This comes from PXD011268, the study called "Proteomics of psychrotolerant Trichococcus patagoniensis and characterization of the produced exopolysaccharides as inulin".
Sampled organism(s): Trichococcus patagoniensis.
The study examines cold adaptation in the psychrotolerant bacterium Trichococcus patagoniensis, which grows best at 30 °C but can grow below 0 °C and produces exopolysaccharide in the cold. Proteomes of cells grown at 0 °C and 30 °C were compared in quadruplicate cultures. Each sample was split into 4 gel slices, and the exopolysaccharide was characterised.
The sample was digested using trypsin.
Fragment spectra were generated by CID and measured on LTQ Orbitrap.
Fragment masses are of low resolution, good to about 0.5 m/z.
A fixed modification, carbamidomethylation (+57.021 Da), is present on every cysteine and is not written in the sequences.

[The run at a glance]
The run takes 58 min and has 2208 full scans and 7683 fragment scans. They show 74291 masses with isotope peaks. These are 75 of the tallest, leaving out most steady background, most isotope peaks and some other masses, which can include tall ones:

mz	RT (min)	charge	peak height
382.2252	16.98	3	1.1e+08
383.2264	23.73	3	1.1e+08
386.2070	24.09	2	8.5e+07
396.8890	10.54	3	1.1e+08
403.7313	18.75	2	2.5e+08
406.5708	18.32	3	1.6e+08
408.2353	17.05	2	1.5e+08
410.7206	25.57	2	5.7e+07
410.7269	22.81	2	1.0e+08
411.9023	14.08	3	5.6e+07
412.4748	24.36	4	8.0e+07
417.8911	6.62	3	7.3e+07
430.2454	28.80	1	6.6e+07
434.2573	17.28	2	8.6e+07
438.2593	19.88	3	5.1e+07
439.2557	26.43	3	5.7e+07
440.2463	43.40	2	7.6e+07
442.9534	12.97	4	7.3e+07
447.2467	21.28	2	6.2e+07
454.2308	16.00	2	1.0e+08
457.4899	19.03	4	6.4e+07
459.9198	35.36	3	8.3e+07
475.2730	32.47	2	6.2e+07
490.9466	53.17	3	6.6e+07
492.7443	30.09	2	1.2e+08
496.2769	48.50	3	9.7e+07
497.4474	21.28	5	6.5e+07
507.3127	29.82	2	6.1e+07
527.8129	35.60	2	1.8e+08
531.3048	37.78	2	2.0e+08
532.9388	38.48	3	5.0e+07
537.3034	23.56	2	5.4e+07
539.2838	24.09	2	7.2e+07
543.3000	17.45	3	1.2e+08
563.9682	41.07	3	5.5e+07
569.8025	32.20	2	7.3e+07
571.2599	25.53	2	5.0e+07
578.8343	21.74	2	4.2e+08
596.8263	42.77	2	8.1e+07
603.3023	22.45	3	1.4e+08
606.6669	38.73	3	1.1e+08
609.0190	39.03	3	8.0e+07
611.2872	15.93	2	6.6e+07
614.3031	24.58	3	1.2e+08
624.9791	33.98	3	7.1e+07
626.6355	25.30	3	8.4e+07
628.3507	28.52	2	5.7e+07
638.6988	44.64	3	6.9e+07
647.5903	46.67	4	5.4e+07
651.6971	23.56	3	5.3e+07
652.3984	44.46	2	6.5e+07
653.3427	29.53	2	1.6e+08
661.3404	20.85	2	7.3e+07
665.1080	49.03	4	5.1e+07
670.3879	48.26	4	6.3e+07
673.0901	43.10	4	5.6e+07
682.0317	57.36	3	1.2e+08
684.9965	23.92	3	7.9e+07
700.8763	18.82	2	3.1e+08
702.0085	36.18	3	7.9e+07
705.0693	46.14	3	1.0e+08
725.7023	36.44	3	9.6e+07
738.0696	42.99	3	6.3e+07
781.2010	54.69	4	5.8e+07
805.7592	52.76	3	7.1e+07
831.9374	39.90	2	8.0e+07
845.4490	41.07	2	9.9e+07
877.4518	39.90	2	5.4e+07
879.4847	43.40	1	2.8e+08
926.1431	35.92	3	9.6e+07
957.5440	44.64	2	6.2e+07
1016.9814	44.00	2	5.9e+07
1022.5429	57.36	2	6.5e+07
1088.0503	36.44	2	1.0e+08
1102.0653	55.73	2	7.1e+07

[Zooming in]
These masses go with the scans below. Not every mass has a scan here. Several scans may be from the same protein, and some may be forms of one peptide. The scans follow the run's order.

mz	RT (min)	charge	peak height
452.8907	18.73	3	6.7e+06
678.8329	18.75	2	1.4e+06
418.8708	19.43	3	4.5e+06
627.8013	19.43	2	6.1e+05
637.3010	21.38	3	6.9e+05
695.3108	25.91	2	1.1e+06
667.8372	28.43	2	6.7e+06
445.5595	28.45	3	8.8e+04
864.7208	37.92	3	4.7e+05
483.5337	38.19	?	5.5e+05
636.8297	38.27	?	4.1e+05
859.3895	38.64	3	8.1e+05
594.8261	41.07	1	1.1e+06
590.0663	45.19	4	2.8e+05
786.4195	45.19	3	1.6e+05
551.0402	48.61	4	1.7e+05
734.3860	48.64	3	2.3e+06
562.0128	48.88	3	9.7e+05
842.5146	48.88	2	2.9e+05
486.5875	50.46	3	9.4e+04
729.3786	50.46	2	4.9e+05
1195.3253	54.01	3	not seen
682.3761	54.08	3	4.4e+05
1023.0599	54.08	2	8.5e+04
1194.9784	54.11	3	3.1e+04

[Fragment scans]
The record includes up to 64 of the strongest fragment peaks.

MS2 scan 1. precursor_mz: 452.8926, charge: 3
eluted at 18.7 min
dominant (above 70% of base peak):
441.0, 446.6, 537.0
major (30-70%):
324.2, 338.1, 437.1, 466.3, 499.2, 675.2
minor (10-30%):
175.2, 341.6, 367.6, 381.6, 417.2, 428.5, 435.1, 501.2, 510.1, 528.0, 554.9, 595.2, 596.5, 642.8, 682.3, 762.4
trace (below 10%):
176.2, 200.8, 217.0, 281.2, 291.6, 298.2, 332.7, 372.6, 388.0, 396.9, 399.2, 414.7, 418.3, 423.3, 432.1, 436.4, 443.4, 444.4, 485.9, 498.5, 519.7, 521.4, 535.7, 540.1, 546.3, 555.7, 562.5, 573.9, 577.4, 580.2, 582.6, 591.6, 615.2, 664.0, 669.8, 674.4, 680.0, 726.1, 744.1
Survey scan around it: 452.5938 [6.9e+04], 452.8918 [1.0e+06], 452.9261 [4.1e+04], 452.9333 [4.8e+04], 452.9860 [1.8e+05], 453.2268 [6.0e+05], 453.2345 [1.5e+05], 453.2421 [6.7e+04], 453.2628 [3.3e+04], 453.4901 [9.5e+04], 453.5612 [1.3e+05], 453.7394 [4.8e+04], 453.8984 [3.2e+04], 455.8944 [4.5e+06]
Peak labels: 175.2 is y1, 338.1 is y2, 466.3 is y3, 595.2 is y4, 682.3 is y5, 341.6 is y5(2+), 399.2 is b3, 675.2 is b5, 762.4 is b6, 381.6 is b6(2+), 446.6 is b7(2+), 501.2 is b8-18(2+), 510.1 is b8(2+) or b4-18
Suggested sequence: LREEFSEQYR (confidence 99%)
From: Formate acetyltransferase (C8U37_10827, A0A2T5IKY9)

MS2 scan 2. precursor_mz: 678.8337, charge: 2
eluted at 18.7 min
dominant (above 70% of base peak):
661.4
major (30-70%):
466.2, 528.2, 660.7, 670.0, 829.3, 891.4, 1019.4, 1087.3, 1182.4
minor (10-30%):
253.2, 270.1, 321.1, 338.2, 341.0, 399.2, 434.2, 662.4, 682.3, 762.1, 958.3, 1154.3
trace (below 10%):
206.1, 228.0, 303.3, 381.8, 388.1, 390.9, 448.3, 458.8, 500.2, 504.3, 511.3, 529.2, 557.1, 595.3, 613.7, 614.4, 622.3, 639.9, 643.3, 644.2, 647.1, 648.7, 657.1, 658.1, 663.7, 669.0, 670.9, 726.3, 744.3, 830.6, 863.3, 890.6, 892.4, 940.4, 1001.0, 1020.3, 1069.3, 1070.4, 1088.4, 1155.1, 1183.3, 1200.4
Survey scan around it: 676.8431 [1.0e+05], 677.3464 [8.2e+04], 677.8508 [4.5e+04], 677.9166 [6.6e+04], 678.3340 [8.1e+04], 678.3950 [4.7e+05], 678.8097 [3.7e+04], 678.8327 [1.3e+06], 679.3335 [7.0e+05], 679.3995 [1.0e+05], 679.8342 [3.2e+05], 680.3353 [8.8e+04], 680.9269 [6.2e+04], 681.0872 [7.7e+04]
Same neutral mass as scan 1, at another charge and at about the same time. The peaks in common include that scan's b3, y3, y4 and y5.
Peak labels: 466.2 is y3, 595.3 is y4, 682.3 is y5, 829.3 is y6, 958.3 is y7, 1087.3 is y8, 622.3 is y9(2+), 270.1 is b2, 399.2 is b3, 528.2 is b4, 891.4 is b7, 1019.4 is b8, 1182.4 is b9, 321.1 is y2-17, 940.4 is y7-18, 1069.3 is y8-18, 253.2 is b2-17, 744.3 is b6-18, 500.2 is a4, 863.3 is a7, 338.2 is y2 or b5(2+), 670.0 is parent-18(2+), 529.2 is b4 M+1, 892.4 is b7 M+1, 1020.3 is b8 M+1, 1088.4 is y8 M+1, 1183.3 is b9 M+1
Suggested sequence: LREEFSEQYR (confidence 99%)
From: Formate acetyltransferase (C8U37_10827, A0A2T5IKY9)

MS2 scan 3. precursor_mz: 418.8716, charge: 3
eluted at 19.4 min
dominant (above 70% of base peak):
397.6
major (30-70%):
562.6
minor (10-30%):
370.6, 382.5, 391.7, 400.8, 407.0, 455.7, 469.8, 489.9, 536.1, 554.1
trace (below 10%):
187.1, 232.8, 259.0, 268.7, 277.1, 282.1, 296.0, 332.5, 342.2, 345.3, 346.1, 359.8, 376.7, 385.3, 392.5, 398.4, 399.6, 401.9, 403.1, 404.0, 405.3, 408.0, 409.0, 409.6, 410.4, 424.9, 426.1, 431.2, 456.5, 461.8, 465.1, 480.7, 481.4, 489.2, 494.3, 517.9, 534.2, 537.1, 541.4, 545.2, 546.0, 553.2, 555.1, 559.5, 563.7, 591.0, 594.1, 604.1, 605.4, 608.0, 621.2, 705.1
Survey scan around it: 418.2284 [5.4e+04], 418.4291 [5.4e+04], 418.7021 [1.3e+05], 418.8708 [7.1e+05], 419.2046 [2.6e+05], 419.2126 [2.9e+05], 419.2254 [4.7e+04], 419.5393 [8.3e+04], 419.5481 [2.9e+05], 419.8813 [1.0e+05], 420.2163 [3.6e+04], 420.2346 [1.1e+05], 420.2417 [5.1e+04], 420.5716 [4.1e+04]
Peak labels: 536.1 is y5, 489.9 is y8(2+), 554.1 is y9(2+), 277.1 is b2, 537.1 is y5 M+1
Suggested sequence: M[Oxidation]EQWQGFKGK (confidence 99%)
From: Formate acetyltransferase (C8U37_10827, A0A2T5IKY9)

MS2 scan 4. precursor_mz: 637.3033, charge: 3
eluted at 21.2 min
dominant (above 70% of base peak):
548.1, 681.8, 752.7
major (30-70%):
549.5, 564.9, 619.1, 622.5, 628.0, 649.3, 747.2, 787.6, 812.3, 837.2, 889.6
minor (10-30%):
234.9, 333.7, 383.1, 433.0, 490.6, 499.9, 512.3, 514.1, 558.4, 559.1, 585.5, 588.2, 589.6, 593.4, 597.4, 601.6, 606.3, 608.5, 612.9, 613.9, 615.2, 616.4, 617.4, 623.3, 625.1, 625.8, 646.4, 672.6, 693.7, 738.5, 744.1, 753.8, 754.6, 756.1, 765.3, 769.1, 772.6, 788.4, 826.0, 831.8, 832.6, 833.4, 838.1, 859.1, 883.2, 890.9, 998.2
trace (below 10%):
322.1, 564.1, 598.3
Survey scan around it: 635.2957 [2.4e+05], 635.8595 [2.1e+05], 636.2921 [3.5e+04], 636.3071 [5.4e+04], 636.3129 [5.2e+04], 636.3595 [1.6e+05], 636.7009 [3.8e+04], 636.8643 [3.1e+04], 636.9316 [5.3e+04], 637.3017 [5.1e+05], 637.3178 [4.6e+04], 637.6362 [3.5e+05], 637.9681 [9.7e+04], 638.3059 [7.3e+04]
Peak labels: 322.1 is y2, 548.1 is y4, 649.3 is y5, 812.3 is y6, 883.2 is y7, 998.2 is y8, 499.9 is y8(2+), 772.6 is y13(2+), 333.7 is b6(2+), 765.3 is b7, 383.1 is b7(2+), 514.1 is b9(2+), 549.5 is b10(2+), 681.8 is b12(2+), 622.5 is y10(2+) or b11-18(2+)
Suggested sequence: KTHNQGVFDAYTPEM[Oxidation]R (confidence 99%)
From: Formate acetyltransferase (C8U37_10827, A0A2T5IKY9)

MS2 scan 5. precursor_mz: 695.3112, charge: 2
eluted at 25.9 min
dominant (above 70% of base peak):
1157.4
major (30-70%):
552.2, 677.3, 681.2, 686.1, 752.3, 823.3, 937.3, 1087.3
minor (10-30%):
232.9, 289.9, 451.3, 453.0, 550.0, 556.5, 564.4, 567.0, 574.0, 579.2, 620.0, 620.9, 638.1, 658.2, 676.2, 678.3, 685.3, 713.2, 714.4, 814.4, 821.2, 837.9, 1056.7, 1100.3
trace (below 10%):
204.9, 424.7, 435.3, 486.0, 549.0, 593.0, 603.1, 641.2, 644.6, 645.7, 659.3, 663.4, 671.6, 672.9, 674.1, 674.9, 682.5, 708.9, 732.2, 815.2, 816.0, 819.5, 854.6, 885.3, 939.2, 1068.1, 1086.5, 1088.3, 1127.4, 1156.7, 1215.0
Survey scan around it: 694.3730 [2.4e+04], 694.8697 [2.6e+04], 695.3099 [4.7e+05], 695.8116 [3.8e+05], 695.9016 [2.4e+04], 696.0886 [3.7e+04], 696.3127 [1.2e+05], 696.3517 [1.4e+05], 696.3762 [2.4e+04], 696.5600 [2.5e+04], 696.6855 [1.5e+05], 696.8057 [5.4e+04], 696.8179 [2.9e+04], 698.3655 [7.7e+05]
Peak labels: 552.2 is y4, 681.2 is y5, 752.3 is y6, 823.3 is y7, 937.3 is y8, 1100.3 is y9, 1157.4 is y10, 579.2 is y10(2+), 644.6 is y11(2+), 232.9 is b2, 289.9 is b3, 453.0 is b4, 567.0 is b5, 638.1 is b6, 939.2 is b9, 1086.5 is b10, 620.0 is b6-18, 821.2 is b8-17, 204.9 is a2, 686.1 is parent-18(2+)
Suggested sequence: TMGYNAAETFER (confidence 99%)
From: HPr kinase/phosphorylase (hprK, A0A2T5IMG9)

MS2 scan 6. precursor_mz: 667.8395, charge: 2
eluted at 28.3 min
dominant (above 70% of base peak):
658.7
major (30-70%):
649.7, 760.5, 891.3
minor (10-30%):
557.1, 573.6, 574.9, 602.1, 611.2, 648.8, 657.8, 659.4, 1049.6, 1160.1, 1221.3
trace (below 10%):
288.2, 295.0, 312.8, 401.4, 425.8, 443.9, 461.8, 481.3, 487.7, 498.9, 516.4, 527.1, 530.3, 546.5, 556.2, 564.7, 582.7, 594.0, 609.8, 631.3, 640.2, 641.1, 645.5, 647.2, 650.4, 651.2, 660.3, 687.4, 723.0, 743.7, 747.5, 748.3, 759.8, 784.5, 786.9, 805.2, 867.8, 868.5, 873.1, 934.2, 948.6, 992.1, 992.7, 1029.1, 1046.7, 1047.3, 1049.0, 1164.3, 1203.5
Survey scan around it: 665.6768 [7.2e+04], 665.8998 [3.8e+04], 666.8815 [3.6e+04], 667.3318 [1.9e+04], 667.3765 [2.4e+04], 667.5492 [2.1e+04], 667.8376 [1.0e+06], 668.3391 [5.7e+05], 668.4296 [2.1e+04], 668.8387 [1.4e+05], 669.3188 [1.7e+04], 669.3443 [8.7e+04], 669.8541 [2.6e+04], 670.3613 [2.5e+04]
Peak labels: 288.2 is y2, 530.3 is y4, 760.5 is y6, 891.3 is y7, 1049.6 is y9, 1164.3 is y10, 1221.3 is y11, 611.2 is y11(2+), 443.9 is b5, 805.2 is b8, 934.2 is b9, 1047.3 is b10, 1160.1 is b11, 573.6 is y10-18(2+), 1203.5 is y11-18, 602.1 is y11-18(2+), 557.1 is b6-18, 1029.1 is b10-18, 658.7 is parent-18(2+)
Suggested sequence: IGDGTMTEEIIR (confidence 99%)
From: Formate acetyltransferase (C8U37_10827, A0A2T5IKY9)

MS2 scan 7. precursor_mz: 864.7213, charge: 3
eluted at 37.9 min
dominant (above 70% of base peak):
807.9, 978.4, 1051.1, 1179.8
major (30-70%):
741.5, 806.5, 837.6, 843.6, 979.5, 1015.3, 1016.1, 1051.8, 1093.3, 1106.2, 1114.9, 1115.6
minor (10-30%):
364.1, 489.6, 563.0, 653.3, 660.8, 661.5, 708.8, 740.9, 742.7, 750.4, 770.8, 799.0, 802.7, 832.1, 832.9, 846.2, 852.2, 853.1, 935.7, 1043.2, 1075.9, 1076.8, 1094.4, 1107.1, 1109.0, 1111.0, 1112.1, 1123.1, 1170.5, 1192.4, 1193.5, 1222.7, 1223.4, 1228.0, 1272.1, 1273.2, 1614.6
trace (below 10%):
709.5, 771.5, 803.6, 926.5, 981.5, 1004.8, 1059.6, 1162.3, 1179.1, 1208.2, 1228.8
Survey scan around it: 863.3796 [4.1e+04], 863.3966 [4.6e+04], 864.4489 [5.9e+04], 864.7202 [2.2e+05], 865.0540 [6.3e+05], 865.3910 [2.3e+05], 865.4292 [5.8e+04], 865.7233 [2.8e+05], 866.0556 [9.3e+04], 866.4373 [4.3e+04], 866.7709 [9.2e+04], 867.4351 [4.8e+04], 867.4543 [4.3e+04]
Peak labels: 653.3 is y5, 978.4 is y8, 1093.3 is y9, 1192.4 is y10, 660.8 is y11(2+), 770.8 is y13(2+), 806.5 is y14(2+), 935.7 is y16(2+), 1015.3 is y17(2+), 1051.1 is y18(2+), 1114.9 is y19(2+), 1179.8 is y20(2+), 1223.4 is y21(2+), 364.1 is b3, 563.0 is b5, 852.2 is b7, 1272.1 is b11, 750.4 is b13(2+), 1614.6 is b14, 807.9 is b14(2+), 926.5 is y16-18(2+), 1170.5 is y20-18(2+), 1004.8 is b18-18(2+), 979.5 is y8 M+1, 1094.4 is y9 M+1, 1193.5 is y10 M+1, 1273.2 is b11 M+1
Suggested sequence: M[Oxidation]SEQACEEAGYKVDPEVSMIFR (confidence 99%)
From: Formate acetyltransferase (C8U37_10827, A0A2T5IKY9)

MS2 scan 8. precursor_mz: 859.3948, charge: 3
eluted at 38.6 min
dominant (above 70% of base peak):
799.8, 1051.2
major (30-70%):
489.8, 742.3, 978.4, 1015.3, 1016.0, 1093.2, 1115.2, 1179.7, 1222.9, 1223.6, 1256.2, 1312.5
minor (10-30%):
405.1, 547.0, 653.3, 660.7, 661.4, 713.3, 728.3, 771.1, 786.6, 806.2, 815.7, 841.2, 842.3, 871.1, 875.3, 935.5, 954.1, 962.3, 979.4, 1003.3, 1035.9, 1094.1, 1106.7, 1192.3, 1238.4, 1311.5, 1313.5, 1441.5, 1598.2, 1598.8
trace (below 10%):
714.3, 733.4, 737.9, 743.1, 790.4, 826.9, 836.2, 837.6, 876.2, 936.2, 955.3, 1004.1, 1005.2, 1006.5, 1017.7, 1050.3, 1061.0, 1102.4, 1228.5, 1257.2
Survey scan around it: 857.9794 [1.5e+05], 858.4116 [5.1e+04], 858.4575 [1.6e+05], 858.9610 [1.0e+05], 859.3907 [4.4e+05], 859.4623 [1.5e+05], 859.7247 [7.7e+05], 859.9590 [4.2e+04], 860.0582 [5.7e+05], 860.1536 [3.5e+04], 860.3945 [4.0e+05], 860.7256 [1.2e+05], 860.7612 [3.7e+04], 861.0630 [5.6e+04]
Compared with scan 7, this peptide measures about 15.98 Da lighter. Recurring here: scan 7's y13(2+), y14(2+), y16(2+), y17(2+), y18(2+), y19(2+), y20(2+) and y21(2+). Moved by the same mass, divided by the ion's charge: that scan's b5 to 547.0, b7 to 836.2, b11 to 1256.2, b14(2+) to 799.8.
Peak labels: 653.3 is y5, 978.4 is y8, 489.8 is y8(2+), 1093.2 is y9, 1192.3 is y10, 660.7 is y11(2+), 771.1 is y13(2+), 806.2 is y14(2+), 871.1 is y15(2+), 935.5 is y16(2+), 1015.3 is y17(2+), 1051.2 is y18(2+), 1115.2 is y19(2+), 1179.7 is y20(2+), 786.6 is y20(3+), 1222.9 is y21(2+), 815.7 is y21(3+), 547.0 is b5, 836.2 is b7, 1035.9 is b9, 1256.2 is b11, 799.8 is b14(2+), 962.3 is b17(2+), 790.4 is b14-18(2+), 742.3 is y12(2+) or b13(2+), 979.4 is y8 M+1, 1094.1 is y9 M+1, 1257.2 is b11 M+1
Suggested sequence: MSEQACEEAGYKVDPEVSMIFR (confidence 99%)
From: Formate acetyltransferase (C8U37_10827, A0A2T5IKY9)

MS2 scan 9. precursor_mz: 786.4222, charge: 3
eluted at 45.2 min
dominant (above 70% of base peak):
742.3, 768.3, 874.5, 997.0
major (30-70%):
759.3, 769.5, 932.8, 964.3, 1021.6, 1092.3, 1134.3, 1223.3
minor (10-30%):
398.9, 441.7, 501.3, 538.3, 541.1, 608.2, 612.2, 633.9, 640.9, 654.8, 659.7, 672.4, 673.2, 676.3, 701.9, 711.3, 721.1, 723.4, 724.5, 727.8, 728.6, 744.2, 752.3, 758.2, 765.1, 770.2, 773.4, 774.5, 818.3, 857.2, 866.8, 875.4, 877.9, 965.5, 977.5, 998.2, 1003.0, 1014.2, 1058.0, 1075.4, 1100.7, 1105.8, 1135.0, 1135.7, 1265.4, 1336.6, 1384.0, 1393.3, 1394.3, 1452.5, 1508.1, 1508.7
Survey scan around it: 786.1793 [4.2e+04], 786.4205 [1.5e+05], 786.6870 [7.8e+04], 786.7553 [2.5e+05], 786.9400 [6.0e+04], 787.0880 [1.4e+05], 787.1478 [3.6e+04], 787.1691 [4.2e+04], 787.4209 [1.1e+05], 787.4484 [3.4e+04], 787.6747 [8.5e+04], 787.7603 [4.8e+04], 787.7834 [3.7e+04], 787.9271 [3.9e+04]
Peak labels: 608.2 is y5, 721.1 is y6, 964.3 is y8, 1092.3 is y9, 1223.3 is y10, 612.2 is y10(2+), 1336.6 is y11, 742.3 is y12(2+), 877.9 is y15(2+), 759.3 is b7, 874.5 is b8, 1134.3 is b10, 1265.4 is b11, 1508.7 is b13, 932.8 is b16(2+), 997.0 is b17(2+), 1105.8 is b19(2+), 1075.4 is y9-17, 857.2 is b8-17
Suggested sequence: RVALYGVDFLMQDKLNEFAK (confidence 99%)
From: Formate acetyltransferase (C8U37_10827, A0A2T5IKY9)

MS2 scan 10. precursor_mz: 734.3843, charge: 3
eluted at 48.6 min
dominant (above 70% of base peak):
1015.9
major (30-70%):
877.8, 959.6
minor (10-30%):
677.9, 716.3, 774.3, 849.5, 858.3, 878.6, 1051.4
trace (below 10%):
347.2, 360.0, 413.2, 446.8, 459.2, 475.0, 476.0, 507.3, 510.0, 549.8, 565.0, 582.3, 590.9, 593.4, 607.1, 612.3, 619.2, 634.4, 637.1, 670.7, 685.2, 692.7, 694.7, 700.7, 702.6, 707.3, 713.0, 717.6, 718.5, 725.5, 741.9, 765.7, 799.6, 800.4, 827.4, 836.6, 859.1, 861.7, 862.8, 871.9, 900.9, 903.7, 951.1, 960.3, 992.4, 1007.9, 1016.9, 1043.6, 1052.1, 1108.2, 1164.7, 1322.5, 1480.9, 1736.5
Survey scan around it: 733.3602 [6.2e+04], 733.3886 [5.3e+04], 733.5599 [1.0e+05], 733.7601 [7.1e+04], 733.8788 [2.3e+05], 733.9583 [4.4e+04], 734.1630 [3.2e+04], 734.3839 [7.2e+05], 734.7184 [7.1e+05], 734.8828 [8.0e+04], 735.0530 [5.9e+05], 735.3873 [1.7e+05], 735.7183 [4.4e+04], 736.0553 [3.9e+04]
Compared with scan 9, this peptide measures about 156.11 Da lighter. Recurring here: scan 9's y10(2+) and y15(2+). Shifted by that mass: scan 9's b8 to 718.5 (b7 here).
Peak labels: 612.3 is y10(2+), 877.8 is y15(2+), 959.6 is y16(2+), 1015.9 is y17(2+), 677.9 is y17(3+), 1051.4 is y18(2+), 718.5 is b7, 1480.9 is b13, 992.4 is b17(2+), 347.2 is y3-18, 849.5 is y7 or y14(2+)
Suggested sequence: VALYGVDFLMQDKLNEFAK (confidence 99%)
From: Formate acetyltransferase (C8U37_10827, A0A2T5IKY9)

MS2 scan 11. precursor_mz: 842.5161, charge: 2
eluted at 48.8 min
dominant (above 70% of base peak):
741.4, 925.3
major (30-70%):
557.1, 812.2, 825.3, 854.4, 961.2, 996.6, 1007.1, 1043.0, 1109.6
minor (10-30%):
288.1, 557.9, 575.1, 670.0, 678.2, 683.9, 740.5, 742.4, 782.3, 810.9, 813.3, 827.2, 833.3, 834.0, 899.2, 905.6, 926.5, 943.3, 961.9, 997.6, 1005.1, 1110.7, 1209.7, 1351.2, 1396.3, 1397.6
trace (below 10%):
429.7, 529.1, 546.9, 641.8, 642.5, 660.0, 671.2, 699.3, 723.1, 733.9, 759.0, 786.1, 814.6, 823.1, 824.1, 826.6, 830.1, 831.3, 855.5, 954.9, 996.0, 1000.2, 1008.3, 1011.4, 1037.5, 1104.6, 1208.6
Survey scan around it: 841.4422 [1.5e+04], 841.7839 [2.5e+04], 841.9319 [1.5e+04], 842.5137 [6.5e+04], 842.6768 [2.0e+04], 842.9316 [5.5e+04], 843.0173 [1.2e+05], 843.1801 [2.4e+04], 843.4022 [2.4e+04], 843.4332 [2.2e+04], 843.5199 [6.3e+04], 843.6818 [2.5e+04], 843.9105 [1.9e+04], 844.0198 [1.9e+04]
Peak labels: 288.1 is y2, 741.4 is y6, 854.4 is y7, 996.6 is y9, 1109.6 is y10, 1208.6 is y11, 683.9 is y13(2+), 740.5 is y14(2+), 943.3 is b10, 833.3 is parent-18(2+), 742.4 is y6 M+1, 855.5 is y7 M+1, 997.6 is y9 M+1, 1110.7 is y10 M+1
Suggested sequence: GFLGTVIAAIPVKEIR (confidence 99%)
From: Fe-S cluster assembly protein SufD (C8U37_1127, A0A2T5IIV9)

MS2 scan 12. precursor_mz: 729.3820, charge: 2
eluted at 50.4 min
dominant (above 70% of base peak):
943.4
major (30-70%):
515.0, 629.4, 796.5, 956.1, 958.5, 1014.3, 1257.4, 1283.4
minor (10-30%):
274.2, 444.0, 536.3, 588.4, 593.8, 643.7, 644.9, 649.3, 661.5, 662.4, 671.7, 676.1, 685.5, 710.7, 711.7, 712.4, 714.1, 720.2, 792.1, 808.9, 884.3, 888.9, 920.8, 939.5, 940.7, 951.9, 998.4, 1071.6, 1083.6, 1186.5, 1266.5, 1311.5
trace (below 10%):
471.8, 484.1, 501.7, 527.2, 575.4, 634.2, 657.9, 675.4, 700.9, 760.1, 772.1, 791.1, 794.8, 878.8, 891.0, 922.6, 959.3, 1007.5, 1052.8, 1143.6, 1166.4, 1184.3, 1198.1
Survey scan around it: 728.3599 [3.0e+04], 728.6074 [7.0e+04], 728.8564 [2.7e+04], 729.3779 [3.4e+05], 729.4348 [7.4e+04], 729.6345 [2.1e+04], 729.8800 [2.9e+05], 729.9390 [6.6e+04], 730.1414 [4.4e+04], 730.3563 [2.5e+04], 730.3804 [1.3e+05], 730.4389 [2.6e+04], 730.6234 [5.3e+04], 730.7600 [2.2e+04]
Peak labels: 274.2 is y2, 649.3 is y5, 796.5 is y6, 943.4 is y7, 1014.3 is y8, 1143.6 is y9, 1257.4 is y10, 629.4 is y10(2+), 444.0 is b4, 515.0 is b5, 956.1 is b8, 1184.3 is b10, 1283.4 is b11, 484.1 is y4-18, 791.1 is b7-18, 792.1 is b7-17, 1166.4 is b10-18, 1266.5 is b11-17, 634.2 is a6, 720.2 is parent-18(2+)
Suggested sequence: VTNEAFFFDLVR (confidence 99%)
From: Ribosomal RNA small subunit methyltransferase A (rsmA, A0A2T5IPB5)

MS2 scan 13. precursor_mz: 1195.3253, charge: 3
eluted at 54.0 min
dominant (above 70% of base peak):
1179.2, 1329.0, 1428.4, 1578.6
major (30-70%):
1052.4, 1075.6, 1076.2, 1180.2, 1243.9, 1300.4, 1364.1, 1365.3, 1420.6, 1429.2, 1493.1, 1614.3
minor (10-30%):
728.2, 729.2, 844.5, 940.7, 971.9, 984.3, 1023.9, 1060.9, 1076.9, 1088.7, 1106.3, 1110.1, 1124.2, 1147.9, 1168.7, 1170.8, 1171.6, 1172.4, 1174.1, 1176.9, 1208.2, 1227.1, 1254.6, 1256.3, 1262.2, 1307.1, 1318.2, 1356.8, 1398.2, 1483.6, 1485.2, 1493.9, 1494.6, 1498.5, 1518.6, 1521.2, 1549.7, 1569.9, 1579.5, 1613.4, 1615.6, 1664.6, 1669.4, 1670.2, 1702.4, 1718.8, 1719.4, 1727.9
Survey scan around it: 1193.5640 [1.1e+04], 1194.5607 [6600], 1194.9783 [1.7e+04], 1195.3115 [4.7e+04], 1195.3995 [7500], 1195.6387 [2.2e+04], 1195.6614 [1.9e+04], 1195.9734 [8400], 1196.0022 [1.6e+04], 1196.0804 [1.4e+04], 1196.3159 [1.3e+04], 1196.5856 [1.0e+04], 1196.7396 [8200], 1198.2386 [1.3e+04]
Peak labels: 1179.2 is y22(2+), 1243.9 is y23(2+), 1300.4 is y24(2+), 1329.0 is y25(2+), 1364.1 is y26(2+), 1493.1 is y28(2+), 1549.7 is y29(2+), 1578.6 is y30(2+), 1614.3 is y31(2+), 1664.6 is y32(2+), 1110.1 is y32(3+), 1147.9 is y33(3+), 1262.2 is b25(2+), 1428.4 is b28(2+), 1075.6 is b32(3+), 1669.4 is b33(2+), 1719.4 is b34(2+), 1124.2 is b23-18(2+)
Suggested sequence: AALTAGLEEAGIEPSKRGEALSIEQFADLANALVK picked at isotope +1 (confidence 90%)
From: Ribosomal RNA small subunit methyltransferase A (rsmA, A0A2T5IPB5)

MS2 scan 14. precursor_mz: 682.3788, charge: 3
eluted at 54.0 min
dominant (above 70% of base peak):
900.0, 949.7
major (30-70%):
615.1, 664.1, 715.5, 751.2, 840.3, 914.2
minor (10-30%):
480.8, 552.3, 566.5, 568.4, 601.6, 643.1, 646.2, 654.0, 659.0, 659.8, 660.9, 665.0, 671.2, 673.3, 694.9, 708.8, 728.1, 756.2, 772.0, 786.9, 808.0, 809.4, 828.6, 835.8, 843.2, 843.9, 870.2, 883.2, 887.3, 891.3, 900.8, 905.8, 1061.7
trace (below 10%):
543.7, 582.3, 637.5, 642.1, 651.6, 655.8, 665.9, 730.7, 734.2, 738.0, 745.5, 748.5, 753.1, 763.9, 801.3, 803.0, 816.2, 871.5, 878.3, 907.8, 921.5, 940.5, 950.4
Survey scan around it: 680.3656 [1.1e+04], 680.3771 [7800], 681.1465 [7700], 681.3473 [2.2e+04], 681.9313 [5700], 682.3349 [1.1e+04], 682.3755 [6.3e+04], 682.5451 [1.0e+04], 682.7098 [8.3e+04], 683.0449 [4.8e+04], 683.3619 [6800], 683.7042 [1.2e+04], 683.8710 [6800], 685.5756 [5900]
Peak labels: 615.1 is y6, 728.1 is y7, 843.2 is y8, 914.2 is y9, 816.2 is y15(2+), 601.6 is b11(2+), 715.5 is b13(2+), 751.2 is b14(2+), 843.9 is b16(2+), 900.0 is b17(2+), 949.7 is b18(2+)
Suggested sequence: RGEALSIEQFADLANALVK (confidence 99%)
From: Ribosomal RNA small subunit methyltransferase A (rsmA, A0A2T5IPB5)

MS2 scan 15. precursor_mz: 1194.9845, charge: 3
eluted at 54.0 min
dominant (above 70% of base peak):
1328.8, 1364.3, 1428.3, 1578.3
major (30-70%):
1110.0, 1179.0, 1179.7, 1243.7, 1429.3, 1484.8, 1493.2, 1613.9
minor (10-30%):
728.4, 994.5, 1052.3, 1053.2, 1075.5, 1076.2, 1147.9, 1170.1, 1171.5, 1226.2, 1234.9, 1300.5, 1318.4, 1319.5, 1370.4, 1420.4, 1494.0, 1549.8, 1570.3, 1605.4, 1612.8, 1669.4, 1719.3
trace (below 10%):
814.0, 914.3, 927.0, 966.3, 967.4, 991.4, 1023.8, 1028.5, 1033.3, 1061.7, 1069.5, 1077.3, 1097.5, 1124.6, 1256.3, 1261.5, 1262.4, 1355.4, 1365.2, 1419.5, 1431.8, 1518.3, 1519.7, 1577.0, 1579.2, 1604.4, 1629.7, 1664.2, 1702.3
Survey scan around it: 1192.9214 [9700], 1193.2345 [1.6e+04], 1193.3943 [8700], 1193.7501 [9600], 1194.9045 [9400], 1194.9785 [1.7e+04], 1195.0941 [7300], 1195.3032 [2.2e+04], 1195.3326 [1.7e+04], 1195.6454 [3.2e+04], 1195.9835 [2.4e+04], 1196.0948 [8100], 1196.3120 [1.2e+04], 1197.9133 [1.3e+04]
Relative to scan 14, this peptide measures about 1537.82 Da heavier. Recurring here: scan 14's y7. Moved by the same mass, divided by the ion's charge: scan 14's b13(2+) to 1484.8 (b29(2+) here), b16(2+) to 1612.8 (b32(2+) here).
Peak labels: 728.4 is y7, 1061.7 is y10, 1431.8 is y13, 1179.0 is y22(2+), 1243.7 is y23(2+), 1300.5 is y24(2+), 1328.8 is y25(2+), 1364.3 is y26(2+), 1493.2 is y28(2+), 1549.8 is y29(2+), 1578.3 is y30(2+), 1613.9 is y31(2+), 1664.2 is y32(2+), 1110.0 is y32(3+), 1147.9 is y33(3+), 1097.5 is b12, 1033.3 is b21(2+), 1261.5 is b25(2+), 1428.3 is b28(2+), 1484.8 is b29(2+), 1612.8 is b32(2+), 1669.4 is b33(2+), 1719.3 is b34(2+), 1355.4 is y26-18(2+), 914.3 is b27(3+) or y9, 1171.5 is y34(3+) or y11-18
Suggested sequence: AALTAGLEEAGIEPSKRGEALSIEQFADLANALVK (confidence 99%)
From: Ribosomal RNA small subunit methyltransferase A (rsmA, A0A2T5IPB5)

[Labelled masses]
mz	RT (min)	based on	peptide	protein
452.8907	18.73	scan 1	LREEFSEQYR	Formate acetyltransferase (A0A2T5IKY9)
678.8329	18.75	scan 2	LREEFSEQYR	Formate acetyltransferase (A0A2T5IKY9)
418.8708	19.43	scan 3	M[Oxidation]EQWQGFKGK	Formate acetyltransferase (A0A2T5IKY9)
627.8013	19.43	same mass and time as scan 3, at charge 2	M[Oxidation]EQWQGFKGK	Formate acetyltransferase (A0A2T5IKY9)
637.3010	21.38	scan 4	KTHNQGVFDAYTPEM[Oxidation]R	Formate acetyltransferase (A0A2T5IKY9)
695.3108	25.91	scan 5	TMGYNAAETFER	hprK
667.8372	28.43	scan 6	IGDGTMTEEIIR	Formate acetyltransferase (A0A2T5IKY9)
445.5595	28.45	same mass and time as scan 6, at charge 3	IGDGTMTEEIIR	Formate acetyltransferase (A0A2T5IKY9)
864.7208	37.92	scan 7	M[Oxidation]SEQACEEAGYKVDPEVSMIFR	Formate acetyltransferase (A0A2T5IKY9)
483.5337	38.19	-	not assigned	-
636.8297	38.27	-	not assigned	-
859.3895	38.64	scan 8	MSEQACEEAGYKVDPEVSMIFR	Formate acetyltransferase (A0A2T5IKY9)
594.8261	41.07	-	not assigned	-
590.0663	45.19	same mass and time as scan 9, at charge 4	RVALYGVDFLMQDKLNEFAK	Formate acetyltransferase (A0A2T5IKY9)
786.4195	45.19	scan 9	RVALYGVDFLMQDKLNEFAK	Formate acetyltransferase (A0A2T5IKY9)
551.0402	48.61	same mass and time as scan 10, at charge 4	VALYGVDFLMQDKLNEFAK	Formate acetyltransferase (A0A2T5IKY9)
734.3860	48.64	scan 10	VALYGVDFLMQDKLNEFAK	Formate acetyltransferase (A0A2T5IKY9)
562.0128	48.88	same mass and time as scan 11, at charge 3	GFLGTVIAAIPVKEIR	Fe-S cluster assembly protein SufD (A0A2T5IIV9)
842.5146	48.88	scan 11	GFLGTVIAAIPVKEIR	Fe-S cluster assembly protein SufD (A0A2T5IIV9)
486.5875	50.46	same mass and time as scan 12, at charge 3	VTNEAFFFDLVR	rsmA
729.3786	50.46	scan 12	VTNEAFFFDLVR	rsmA
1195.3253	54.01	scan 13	AALTAGLEEAGIEPSKRGEALSIEQFADLANALVK picked at isotope +1	rsmA
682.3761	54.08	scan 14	RGEALSIEQFADLANALVK	rsmA
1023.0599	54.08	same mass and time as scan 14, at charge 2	RGEALSIEQFADLANALVK	rsmA
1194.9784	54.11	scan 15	AALTAGLEEAGIEPSKRGEALSIEQFADLANALVK	rsmA

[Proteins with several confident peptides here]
- Scans 1, 2, 3, 4, 6, 7, 8, 9 and 10: 7 peptides of Formate acetyltransferase (C8U37_10827, A0A2T5IKY9). These scans cover residues 1-10, 110-131, 135-150 and 176-217 of its 742 residues.
- Scans 12, 13, 14 and 15: 3 peptides of Ribosomal RNA small subunit methyltransferase A (rsmA, A0A2T5IPB5). These scans cover residues 223-234 and 260-294 of its 299 residues.